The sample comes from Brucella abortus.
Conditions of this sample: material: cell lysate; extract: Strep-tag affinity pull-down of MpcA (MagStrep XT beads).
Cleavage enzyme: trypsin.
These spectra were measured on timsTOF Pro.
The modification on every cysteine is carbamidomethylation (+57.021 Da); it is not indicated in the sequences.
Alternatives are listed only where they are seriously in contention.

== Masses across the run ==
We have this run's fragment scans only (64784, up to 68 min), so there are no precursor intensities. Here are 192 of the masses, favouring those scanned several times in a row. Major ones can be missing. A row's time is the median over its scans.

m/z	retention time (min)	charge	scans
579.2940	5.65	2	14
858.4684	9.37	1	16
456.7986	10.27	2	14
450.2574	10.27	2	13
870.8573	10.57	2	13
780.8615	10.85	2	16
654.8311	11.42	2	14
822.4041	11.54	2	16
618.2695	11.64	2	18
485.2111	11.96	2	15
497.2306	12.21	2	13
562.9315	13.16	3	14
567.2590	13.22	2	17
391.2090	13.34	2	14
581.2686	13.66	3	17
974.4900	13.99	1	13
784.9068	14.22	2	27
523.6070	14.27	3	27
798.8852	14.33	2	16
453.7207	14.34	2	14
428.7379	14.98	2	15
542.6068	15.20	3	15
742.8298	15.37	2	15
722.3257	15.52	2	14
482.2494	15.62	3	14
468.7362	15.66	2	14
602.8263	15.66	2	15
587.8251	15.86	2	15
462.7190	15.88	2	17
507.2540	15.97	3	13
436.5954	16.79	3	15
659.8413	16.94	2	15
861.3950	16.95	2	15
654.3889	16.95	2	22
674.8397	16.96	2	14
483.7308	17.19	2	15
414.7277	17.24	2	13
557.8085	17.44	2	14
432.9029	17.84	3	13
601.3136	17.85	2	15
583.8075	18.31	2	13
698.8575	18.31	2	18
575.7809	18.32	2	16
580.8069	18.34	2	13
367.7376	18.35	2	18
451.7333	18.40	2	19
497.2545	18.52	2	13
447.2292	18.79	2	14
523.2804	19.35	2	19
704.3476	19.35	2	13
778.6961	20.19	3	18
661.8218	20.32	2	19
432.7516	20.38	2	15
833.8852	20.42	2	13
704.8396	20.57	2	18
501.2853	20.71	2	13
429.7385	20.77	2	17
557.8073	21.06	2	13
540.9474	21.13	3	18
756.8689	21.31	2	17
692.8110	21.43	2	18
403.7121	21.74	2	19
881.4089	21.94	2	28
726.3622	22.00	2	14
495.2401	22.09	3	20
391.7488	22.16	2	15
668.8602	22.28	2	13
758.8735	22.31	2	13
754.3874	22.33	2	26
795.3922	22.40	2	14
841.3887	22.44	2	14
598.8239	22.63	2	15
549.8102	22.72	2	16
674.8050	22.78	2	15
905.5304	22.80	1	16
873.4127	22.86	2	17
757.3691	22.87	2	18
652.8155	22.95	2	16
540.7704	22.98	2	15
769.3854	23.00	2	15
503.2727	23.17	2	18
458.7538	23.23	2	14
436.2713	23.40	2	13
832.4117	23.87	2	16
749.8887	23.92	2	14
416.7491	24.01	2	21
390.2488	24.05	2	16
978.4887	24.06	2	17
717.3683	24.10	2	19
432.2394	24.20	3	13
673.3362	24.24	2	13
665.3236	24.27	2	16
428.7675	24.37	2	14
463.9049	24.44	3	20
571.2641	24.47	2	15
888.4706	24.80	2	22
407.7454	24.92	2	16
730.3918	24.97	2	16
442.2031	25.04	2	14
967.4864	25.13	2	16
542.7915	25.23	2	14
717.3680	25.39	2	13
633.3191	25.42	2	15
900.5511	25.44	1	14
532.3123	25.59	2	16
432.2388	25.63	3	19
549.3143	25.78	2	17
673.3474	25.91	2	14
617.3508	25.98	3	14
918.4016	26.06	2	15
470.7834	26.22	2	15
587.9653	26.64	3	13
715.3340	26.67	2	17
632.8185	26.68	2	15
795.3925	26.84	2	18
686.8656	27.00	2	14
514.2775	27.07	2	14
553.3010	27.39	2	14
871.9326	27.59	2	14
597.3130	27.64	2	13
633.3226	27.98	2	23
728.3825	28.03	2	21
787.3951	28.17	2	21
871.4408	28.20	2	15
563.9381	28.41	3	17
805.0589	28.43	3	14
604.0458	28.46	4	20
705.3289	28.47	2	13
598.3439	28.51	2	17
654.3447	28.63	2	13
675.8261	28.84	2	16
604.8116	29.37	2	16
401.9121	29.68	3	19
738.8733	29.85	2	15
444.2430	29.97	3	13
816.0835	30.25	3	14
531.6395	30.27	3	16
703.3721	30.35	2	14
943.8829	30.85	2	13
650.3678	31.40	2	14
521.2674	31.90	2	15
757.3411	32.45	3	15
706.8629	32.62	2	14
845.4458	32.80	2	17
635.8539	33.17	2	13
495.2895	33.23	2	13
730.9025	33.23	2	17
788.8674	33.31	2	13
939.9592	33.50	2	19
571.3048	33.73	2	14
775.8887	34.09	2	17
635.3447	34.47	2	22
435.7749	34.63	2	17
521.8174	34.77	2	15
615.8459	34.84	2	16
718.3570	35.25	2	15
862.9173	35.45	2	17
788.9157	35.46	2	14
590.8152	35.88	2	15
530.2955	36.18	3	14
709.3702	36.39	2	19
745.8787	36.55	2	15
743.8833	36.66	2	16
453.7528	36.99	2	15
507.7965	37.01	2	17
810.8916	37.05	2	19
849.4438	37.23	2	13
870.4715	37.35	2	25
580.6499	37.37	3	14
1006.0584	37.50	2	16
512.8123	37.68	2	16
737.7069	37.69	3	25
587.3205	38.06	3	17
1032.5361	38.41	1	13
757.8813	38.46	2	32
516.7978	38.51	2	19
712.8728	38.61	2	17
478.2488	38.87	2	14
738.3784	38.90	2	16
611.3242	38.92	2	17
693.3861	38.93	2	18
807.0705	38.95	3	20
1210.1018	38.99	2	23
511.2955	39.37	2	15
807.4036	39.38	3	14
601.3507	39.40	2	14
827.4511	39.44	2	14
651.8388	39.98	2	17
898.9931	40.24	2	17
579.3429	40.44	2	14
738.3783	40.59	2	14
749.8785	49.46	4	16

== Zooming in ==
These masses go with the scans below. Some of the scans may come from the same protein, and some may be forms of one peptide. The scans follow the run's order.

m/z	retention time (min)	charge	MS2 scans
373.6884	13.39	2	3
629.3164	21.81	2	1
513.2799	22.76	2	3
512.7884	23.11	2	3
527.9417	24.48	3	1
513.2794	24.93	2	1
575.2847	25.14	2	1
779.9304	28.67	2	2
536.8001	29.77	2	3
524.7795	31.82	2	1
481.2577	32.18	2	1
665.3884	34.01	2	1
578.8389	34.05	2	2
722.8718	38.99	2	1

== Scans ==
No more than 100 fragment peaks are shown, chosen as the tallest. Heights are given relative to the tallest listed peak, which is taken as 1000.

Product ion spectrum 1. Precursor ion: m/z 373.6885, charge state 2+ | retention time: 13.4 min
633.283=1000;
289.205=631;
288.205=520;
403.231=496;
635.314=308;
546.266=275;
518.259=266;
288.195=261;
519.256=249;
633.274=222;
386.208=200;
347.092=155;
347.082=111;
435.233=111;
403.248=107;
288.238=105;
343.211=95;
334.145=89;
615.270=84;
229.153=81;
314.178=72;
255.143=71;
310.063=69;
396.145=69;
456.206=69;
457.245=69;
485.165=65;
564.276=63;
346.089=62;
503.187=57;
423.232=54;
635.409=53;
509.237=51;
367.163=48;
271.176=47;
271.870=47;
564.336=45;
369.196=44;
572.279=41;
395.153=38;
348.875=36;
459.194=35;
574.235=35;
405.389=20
Peptide candidates: no peptide assigned

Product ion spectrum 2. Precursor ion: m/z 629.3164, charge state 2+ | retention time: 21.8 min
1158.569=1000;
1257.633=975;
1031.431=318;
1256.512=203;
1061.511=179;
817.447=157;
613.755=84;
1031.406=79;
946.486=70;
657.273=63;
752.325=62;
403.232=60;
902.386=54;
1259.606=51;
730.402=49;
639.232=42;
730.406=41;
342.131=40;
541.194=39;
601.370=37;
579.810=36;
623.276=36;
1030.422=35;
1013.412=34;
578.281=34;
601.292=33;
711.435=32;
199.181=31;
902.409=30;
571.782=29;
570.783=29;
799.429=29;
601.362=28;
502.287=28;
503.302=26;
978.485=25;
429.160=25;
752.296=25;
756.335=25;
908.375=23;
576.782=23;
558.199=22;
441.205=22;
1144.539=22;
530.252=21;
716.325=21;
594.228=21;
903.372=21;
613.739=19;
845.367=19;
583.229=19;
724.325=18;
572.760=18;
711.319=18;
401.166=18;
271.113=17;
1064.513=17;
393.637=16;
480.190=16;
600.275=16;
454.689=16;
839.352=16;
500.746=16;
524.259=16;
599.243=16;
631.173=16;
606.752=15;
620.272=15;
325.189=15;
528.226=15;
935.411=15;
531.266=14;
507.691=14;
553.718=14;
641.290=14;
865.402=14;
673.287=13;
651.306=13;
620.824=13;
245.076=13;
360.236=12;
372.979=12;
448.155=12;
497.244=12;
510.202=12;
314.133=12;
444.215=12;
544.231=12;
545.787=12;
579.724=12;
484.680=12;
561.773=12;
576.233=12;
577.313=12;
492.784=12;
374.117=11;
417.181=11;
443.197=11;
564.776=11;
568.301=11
Peptide candidates: unidentified

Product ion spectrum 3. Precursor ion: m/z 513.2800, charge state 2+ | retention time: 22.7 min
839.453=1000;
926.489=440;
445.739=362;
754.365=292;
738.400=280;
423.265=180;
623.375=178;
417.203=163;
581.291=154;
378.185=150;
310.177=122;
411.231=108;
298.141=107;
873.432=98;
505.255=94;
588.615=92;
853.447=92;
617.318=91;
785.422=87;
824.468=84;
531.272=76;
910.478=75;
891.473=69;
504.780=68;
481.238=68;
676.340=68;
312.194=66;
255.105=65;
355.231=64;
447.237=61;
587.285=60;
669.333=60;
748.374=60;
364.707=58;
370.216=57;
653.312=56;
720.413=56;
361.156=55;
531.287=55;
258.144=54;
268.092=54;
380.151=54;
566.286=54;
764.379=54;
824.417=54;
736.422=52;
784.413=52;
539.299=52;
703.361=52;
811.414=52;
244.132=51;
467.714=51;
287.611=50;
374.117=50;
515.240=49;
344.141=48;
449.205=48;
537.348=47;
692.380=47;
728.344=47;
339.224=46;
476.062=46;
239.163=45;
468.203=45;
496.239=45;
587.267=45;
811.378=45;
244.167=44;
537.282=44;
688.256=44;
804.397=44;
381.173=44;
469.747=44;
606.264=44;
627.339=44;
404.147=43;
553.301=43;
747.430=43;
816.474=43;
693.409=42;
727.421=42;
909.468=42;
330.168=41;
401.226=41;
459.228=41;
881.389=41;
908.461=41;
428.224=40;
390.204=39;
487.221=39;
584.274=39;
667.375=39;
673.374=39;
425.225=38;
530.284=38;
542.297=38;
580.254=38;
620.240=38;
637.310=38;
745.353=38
Peptide candidates:
  VSTN[+0.9840]SILYK, 0.99
Source protein: C-type lysozyme inhibitor domain-containing protein (BruAb1_0462, Q57ES7)
Peaks accounted for: y2 310.177, y5 2+ 312.194, y7-H2O 2+ 411.231, y3 423.265, y5 623.375, y6 738.400, y7 839.453, y8-H2O 908.461, y8-NH3 909.468, y8 926.489

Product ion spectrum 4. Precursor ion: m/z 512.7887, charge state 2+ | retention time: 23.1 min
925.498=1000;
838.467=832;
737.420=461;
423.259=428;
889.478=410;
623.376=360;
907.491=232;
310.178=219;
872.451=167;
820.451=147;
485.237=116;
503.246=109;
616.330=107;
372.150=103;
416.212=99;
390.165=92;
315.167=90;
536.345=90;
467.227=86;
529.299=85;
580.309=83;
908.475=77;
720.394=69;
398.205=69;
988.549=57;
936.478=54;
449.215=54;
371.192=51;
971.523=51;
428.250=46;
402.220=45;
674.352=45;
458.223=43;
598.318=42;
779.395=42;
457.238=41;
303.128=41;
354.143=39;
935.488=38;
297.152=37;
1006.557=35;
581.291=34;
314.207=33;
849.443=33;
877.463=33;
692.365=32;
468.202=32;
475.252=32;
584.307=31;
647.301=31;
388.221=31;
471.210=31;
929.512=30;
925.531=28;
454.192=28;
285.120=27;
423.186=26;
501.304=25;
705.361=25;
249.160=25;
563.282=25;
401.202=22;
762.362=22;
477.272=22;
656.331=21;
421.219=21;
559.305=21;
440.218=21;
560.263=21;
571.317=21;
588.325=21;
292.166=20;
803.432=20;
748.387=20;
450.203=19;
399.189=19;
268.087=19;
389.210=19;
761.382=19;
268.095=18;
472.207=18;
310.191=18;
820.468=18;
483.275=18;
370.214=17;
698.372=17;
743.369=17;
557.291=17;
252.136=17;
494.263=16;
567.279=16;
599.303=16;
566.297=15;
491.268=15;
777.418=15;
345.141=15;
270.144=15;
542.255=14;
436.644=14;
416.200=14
Against scan 3, this peptide measures about 0.98 Da lighter. The peaks in common include scan 3's y2, y3 and y5. Moved by the same mass: scan 3's y6 to 737.420, y7 to 838.467, y8 to 925.498.
Peptide candidates:
  VSTNSILYK, 0.99
Source protein: C-type lysozyme inhibitor domain-containing protein (BruAb1_0462, Q57ES7)
Peaks accounted for: b3-H2O 270.144, int. STN-H2O 285.120, y2-H2O 292.166, int. STN 303.128, y2 310.178, int. SIL 314.207, int. NSI 315.167, int. STNS 390.165, int. TNSI 416.212, y3 423.259, int. NSIL 428.250, b5-NH3 472.207, int. SILY 477.272, y4 536.345, b6-H2O 584.307, y5 623.376, b7-NH3 698.372, y6-NH3 720.394, y6 737.420, y7-H2O 820.451, y7 838.467, y8-H2O 907.491, y8-NH3 908.475, y8 925.498

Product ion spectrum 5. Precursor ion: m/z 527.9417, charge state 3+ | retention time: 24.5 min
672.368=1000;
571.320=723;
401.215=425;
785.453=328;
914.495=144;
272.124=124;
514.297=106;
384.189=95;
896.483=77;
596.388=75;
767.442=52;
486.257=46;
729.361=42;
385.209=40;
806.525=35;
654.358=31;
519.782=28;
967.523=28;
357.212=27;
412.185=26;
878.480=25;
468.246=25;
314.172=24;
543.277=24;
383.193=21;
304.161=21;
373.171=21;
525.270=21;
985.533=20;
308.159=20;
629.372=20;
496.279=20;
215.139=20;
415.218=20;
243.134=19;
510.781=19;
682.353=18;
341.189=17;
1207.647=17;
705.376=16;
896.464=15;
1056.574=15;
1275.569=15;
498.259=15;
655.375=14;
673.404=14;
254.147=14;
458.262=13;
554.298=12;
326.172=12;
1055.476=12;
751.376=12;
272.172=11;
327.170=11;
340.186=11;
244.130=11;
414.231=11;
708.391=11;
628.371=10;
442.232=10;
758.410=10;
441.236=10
Peptide candidates:
  TAMAGNDDPLPVKPR, 0.90
Source protein: Uncharacterized protein (BruAb1_1651, Q57BL3)
Peaks accounted for: y2 272.172, y5 596.388, y7 806.525, y11 1207.647
Another precursor seems to contribute: AAELTGLPER [z=2] - b3 272.124, y2 304.161, b4 385.209, y3 401.215, b5 486.257, y4 514.297, b6 543.277, y5 571.320, y6 672.368, y7 785.453, y8 914.495, y9 985.533

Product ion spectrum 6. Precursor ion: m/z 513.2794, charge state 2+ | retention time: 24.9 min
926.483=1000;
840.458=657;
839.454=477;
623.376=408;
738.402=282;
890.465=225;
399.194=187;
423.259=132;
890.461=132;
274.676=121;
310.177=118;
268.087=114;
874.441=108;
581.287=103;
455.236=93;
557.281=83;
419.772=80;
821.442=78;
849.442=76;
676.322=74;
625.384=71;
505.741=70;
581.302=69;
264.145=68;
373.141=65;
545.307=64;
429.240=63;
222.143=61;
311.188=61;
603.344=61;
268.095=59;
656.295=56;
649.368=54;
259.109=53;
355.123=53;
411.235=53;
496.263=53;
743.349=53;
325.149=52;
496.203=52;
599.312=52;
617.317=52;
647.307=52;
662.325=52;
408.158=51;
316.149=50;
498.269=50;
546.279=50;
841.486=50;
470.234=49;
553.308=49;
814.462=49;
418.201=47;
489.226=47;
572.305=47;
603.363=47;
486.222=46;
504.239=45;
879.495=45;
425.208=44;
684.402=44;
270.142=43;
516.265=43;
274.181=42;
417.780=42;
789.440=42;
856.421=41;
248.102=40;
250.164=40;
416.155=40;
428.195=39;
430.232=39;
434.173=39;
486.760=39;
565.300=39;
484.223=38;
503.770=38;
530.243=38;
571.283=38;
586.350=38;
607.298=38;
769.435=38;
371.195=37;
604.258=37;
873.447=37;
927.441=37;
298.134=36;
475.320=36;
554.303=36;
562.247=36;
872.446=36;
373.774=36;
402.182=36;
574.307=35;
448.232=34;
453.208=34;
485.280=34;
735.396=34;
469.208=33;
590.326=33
Same precursor as scan 3, but 2 min later. The peaks in common include that scan's y2, y3, y5, y6, y7 and y8.
Peptide candidates:
  VSTN[+0.9840]SILYK, 0.99
Source protein: C-type lysozyme inhibitor domain-containing protein (BruAb1_0462, Q57ES7)
Peaks accounted for: b3-H2O 270.142, y2 310.177, int. N[+0.9840]SI 316.149, y3 423.259, y8-NH3 2+ 455.236, y5 623.376, y6 738.402, y7-H2O 821.442, y7 839.454, y8 926.483

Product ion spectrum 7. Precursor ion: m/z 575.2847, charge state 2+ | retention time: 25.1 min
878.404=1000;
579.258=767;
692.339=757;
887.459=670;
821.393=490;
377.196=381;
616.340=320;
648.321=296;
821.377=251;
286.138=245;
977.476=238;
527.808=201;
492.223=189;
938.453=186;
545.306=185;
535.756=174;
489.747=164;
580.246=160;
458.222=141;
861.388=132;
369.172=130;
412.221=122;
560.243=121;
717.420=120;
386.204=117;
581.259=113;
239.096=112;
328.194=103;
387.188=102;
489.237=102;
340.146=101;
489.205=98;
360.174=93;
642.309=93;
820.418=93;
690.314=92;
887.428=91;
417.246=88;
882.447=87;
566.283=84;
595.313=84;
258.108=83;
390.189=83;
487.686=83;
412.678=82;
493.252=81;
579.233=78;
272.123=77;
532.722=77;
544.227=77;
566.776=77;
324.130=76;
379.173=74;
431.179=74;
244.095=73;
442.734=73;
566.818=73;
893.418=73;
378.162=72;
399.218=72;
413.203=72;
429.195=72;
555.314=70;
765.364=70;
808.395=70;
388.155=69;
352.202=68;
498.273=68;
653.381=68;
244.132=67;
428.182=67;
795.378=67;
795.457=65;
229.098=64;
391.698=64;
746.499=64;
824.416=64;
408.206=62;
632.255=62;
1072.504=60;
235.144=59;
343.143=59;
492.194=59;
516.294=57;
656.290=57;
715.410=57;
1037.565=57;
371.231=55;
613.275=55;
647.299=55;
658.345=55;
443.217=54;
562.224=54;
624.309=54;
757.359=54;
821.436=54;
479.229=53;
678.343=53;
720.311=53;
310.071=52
Peptide candidates:
  ATVGEISDAMR, 0.99
Source protein: Methylmalonyl-CoA mutase (bhbA, Q57CV1)
Peaks accounted for: int. VGE 286.138, y3-NH3 360.174, y3 377.196, int. TVGE 387.188, b5 458.222, y9 2+ 489.237, y4 492.223, y5-NH3 562.224, parent-H2O 2+ 566.283, parent-NH3 2+ 566.776, y5 579.258, b7 658.345, y6 692.339, y7 821.377, y8-NH3 861.388, y8 878.404, y9 977.476

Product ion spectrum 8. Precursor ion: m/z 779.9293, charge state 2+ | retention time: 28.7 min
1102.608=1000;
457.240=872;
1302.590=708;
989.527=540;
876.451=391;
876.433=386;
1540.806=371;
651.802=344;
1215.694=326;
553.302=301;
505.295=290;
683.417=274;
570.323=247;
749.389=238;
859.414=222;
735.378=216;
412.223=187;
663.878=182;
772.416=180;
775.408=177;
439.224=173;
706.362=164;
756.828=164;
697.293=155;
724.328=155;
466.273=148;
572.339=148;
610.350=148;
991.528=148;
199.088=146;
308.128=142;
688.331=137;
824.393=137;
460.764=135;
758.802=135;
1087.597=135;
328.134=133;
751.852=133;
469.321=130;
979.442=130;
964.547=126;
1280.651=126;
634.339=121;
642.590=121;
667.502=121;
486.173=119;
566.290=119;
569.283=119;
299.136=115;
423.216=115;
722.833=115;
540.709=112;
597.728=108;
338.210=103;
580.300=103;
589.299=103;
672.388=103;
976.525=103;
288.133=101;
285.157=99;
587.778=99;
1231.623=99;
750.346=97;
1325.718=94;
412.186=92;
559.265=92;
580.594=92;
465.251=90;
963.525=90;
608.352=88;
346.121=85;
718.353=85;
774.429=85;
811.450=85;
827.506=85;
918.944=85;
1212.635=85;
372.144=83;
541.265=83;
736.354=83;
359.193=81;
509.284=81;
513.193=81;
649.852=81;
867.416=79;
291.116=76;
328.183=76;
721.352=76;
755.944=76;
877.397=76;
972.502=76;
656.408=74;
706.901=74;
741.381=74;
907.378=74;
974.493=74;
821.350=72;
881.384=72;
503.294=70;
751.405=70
Peptide candidates:
  NTQLILQNETGVTK, 0.99
Source protein: Methylmalonyl-CoA mutase (bhbA, Q57CV1)
Peaks accounted for: int. TGVT 359.193, b4-H2O 439.224, b4 457.240, y5 505.295, b5-NH3 553.302, b5 570.323, y11 2+ 608.352, y6 634.339, y12-NH3 2+ 663.878, y12 2+ 672.388, b6 683.417, y8-NH3 859.414, y8 876.451, y9-NH3 972.502, y9 989.527, y10 1102.608, b11 1212.635, y11 1215.694

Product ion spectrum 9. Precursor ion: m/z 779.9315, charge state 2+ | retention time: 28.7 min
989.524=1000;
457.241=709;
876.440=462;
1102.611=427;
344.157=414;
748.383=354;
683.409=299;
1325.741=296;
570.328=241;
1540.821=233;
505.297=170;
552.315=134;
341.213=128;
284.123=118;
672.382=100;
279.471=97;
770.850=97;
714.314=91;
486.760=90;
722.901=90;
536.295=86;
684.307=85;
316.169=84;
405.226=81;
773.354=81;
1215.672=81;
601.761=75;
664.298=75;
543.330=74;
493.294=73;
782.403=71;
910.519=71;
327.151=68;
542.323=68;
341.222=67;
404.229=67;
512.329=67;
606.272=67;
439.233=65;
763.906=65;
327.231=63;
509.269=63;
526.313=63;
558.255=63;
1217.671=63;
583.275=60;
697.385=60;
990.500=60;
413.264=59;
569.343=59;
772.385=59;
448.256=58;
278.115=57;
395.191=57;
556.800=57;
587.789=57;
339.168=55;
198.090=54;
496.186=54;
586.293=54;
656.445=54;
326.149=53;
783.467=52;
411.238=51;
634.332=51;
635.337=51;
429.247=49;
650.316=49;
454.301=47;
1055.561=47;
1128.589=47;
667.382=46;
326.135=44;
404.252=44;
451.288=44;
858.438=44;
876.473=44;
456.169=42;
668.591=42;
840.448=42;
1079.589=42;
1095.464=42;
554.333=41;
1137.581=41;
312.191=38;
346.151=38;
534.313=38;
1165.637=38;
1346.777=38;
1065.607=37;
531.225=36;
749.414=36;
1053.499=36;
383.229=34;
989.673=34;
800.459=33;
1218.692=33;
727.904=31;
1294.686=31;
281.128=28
Same precursor as scan 8 and at about the same time. Recurring here: that scan's b5, b6, y5, y6, y8, y9, y10 and y12 2+.
Peptide candidates:
  NTQLILQNETGVTK, 0.99
Source protein: Methylmalonyl-CoA mutase (bhbA, Q57CV1)
Peaks accounted for: b2-H2O 198.090, b3-H2O 326.149, b3 344.157, y4 404.252, a4 429.247, b4-H2O 439.233, b4 457.241, y9-NH3 2+ 486.760, y5 505.297, b5-H2O 552.315, b5 570.328, y6 634.332, y12 2+ 672.382, b6 683.409, y13 2+ 722.901, y7 748.383, y8-H2O 858.438, y8 876.440, y9 989.524, y10 1102.611, b10-H2O 1137.581, y12-H2O 1325.741

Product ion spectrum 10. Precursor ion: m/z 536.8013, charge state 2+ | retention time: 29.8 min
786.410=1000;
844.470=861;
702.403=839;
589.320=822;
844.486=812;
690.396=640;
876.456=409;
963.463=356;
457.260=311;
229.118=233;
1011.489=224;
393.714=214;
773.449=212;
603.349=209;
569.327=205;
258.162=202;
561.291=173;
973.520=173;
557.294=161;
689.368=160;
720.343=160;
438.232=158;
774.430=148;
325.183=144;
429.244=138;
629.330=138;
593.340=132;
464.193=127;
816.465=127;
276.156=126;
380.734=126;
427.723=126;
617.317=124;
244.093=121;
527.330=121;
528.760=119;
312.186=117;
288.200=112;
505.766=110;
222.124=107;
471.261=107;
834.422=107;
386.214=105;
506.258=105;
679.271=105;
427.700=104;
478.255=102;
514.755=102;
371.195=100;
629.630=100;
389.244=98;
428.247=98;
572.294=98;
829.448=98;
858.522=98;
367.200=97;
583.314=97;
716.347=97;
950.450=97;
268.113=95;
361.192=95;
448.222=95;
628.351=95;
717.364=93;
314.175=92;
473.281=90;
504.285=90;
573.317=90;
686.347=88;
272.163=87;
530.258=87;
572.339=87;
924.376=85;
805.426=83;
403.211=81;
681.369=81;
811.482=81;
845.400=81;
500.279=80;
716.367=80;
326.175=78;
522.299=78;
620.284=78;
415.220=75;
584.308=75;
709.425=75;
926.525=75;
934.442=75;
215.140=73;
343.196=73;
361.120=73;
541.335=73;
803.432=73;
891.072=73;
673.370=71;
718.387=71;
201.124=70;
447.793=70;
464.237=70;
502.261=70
Peptide candidates:
  VEAALAELEK, 0.99
Source protein: Methylmalonyl-CoA mutase (bhbA, Q57CV1)
Peaks accounted for: a2 201.124, b2 229.118, a3 272.163, y2 276.156, y6-NH3 2+ 343.196, b4 371.195, y3 389.244, y9-H2O 2+ 478.255, y4-H2O 500.279, y5-NH3 572.294, y5 589.320, y6 702.403, y7 773.449, y8 844.470, y9 973.520

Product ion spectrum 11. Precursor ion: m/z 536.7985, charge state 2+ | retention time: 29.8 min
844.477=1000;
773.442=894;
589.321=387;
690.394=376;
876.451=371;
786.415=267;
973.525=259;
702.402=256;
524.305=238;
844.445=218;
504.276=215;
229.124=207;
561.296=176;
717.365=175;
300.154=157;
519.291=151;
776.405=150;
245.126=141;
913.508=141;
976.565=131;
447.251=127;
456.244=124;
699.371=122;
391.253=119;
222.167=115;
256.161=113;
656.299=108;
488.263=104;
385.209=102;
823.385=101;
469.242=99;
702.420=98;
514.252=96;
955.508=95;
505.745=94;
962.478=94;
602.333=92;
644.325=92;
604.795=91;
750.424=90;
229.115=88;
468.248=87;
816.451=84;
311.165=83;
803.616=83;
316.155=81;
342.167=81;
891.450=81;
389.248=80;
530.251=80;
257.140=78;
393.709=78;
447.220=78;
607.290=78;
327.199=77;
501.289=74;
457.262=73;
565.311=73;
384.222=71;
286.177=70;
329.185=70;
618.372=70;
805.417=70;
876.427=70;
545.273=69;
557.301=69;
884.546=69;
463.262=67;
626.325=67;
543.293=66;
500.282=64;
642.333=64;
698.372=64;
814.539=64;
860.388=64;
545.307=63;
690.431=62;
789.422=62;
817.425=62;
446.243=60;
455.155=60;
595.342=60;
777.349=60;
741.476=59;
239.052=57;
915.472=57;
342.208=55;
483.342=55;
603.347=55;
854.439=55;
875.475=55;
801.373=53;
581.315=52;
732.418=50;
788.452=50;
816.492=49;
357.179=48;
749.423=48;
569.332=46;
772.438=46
The same precursor as scan 10 and at about the same time. Shared peaks include scan 10's b2, y5, y6, y7, y8 and y9.
Peptide candidates:
  VEAALAELEK, 0.99
Source protein: Methylmalonyl-CoA mutase (bhbA, Q57CV1)
Peaks accounted for: b2 229.115, b3 300.154, int. EAAL 385.209, y5 589.321, y6 702.402, y7 773.442, y8 844.477, y9-H2O 955.508, y9 973.525

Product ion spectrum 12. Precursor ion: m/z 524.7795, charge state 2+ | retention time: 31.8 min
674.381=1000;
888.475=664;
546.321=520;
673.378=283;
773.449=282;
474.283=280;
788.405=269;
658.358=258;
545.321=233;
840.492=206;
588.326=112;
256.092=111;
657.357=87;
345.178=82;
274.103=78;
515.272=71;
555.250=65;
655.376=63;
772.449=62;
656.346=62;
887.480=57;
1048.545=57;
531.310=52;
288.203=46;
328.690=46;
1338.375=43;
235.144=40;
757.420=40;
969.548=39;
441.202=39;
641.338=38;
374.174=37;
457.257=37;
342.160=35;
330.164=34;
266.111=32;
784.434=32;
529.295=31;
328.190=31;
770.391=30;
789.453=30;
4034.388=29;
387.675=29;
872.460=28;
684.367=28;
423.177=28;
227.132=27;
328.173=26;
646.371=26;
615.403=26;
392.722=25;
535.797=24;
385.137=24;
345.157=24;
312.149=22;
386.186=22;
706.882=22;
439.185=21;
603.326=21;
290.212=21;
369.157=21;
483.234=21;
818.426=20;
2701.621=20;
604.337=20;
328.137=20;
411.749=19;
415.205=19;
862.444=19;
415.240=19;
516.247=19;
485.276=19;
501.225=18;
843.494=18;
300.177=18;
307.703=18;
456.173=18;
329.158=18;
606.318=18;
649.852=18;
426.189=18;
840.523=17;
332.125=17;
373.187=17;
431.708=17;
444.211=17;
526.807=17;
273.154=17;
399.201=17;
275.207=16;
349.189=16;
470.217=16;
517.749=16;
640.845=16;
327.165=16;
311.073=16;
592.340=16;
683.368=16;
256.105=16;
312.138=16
Peptide candidates: unassigned
Part of the spectrum fits: GTDVQAWIR [z=2] - b3 274.103, y2 288.203, y3 474.283, y4 545.321, y5 673.378, y6 772.449

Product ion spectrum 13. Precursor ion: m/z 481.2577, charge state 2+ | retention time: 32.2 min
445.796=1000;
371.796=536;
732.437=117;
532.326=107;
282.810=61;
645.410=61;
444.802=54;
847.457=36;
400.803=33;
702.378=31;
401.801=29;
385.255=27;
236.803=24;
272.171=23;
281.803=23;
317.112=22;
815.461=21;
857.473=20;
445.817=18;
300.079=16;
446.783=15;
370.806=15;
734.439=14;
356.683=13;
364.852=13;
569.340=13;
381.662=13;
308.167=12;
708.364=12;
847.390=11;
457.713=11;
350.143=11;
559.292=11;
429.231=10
Peptide candidates:
  NDSLFIPR, 0.99
Source protein: Trk system potassium uptake protein TrkA (trkA, Q57D24)
Peaks accounted for: y2 272.171, b3-NH3 300.079, b3 317.112, y3 385.255, y4 532.326, y5 645.410, y6 732.437, y7 847.457

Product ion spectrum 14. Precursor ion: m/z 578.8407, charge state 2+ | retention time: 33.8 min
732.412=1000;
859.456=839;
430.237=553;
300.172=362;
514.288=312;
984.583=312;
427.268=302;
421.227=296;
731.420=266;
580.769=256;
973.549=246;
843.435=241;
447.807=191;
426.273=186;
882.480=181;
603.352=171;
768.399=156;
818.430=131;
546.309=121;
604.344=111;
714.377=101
Peptide candidates:
  IALQGATDVLR, 0.90
Source protein: Trk system potassium uptake protein TrkA (trkA, Q57D24)
Peaks accounted for: y8-H2O 2+ 421.227, b4 426.273, y8 2+ 430.237, y5 603.352, y7-NH3 714.377, y8 859.456

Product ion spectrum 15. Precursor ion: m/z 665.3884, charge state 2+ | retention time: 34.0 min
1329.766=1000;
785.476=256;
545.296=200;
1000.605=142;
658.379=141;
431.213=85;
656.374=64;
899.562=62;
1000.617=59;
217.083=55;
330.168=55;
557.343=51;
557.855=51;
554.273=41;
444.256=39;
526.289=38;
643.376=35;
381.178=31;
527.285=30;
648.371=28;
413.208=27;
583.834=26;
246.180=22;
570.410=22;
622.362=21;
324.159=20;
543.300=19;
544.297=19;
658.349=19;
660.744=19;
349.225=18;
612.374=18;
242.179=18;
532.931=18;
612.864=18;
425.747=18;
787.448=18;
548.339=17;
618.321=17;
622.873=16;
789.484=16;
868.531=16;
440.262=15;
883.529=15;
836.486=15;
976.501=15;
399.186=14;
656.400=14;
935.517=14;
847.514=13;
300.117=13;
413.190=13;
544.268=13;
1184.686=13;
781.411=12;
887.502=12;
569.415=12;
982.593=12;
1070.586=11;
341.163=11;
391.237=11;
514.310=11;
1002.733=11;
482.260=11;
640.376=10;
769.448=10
Peptide candidates:
  SEITIKLPDSVK, 0.99
Source protein: C-type lysozyme inhibitor domain-containing protein (BruAb1_0462, Q57ES7)
Peaks accounted for: b2 217.083, y2 246.180, int. PDS 300.117, b3 330.168, int. PDSV 399.186, b4-H2O 413.208, b4 431.213, b5-H2O 526.289, y5-H2O 527.285, b5 544.297, y5 545.296, y10-H2O 2+ 548.339, y10 2+ 557.343, y11-H2O 2+ 612.864, y6-H2O 640.376, parent-H2O 2+ 656.374, y6 658.379, y7-NH3 769.448, b7 785.476, y8 899.562, y9-H2O 982.593, y9 1000.605, parent 1329.766

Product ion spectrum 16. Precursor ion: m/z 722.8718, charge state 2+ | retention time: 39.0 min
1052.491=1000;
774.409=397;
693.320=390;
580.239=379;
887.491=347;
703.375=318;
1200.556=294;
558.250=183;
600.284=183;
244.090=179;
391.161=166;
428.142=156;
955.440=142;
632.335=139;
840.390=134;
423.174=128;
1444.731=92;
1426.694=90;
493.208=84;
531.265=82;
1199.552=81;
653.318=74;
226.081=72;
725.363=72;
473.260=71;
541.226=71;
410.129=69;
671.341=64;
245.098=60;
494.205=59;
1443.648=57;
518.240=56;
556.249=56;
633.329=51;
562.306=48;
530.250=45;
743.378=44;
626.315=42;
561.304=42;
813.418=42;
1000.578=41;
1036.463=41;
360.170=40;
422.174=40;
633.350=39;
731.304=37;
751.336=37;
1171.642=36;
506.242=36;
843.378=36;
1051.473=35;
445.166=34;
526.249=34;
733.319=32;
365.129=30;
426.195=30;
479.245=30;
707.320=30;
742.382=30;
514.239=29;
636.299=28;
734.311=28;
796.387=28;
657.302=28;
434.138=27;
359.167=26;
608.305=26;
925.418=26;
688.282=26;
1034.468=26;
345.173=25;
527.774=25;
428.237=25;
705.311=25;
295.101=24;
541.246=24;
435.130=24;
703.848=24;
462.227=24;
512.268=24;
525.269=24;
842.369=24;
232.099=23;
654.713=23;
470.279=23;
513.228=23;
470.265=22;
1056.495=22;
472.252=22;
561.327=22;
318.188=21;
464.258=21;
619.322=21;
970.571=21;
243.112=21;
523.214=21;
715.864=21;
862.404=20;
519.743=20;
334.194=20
Peptide candidates:
  SGEGNLLAAAVEASR, 0.99
Source protein: Methylmalonyl-CoA mutase (bhbA, Q57CV1)
Peaks accounted for: b5-NH3 428.142, b5 445.166, y4 462.227, b6-NH3 541.226, b6 558.250, y5 561.304, y6 632.335, b7-H2O 653.318, b7 671.341, y7 703.375, b8 742.382, y8 774.409, b9-NH3 796.387, b9 813.418, y9 887.491, y10 1000.578, y12 1171.642, parent 1444.731

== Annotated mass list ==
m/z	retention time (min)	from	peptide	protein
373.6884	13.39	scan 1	no label	-
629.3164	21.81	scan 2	no label	-
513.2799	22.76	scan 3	VSTN[+0.9840]SILYK	C-type lysozyme inhibitor domain-containing protein (Q57ES7)
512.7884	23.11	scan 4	VSTNSILYK	C-type lysozyme inhibitor domain-containing protein (Q57ES7)
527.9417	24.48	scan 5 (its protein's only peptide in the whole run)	TAMAGNDDPLPVKPR	Uncharacterized protein (Q57BL3) (rests on one peptide)
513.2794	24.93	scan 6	VSTN[+0.9840]SILYK	C-type lysozyme inhibitor domain-containing protein (Q57ES7)
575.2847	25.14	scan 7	ATVGEISDAMR	bhbA
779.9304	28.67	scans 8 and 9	NTQLILQNETGVTK	bhbA
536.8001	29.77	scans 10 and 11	VEAALAELEK	bhbA
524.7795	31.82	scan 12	no label	-
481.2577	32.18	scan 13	NDSLFIPR	trkA
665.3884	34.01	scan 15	SEITIKLPDSVK	C-type lysozyme inhibitor domain-containing protein (Q57ES7)
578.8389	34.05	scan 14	IALQGATDVLR	trkA
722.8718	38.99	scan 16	SGEGNLLAAAVEASR	bhbA

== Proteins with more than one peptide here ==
- Scans 3, 4, 6 and 15: 2 peptides of C-type lysozyme inhibitor domain-containing protein (BruAb1_0462, Q57ES7). These scans cover residues 26-46 of its 121 residues.
- Scans 7, 8, 9, 10, 11 and 16: 4 peptides of Methylmalonyl-CoA mutase (bhbA, Q57CV1). These scans cover residues 373-386, 496-505, 509-523 and 526-536 of its 712 residues.
- Scans 13 and 14: 2 peptides of Trk system potassium uptake protein TrkA (trkA, Q57D24). These scans cover residues 138-148 and 192-199 of its 458 residues.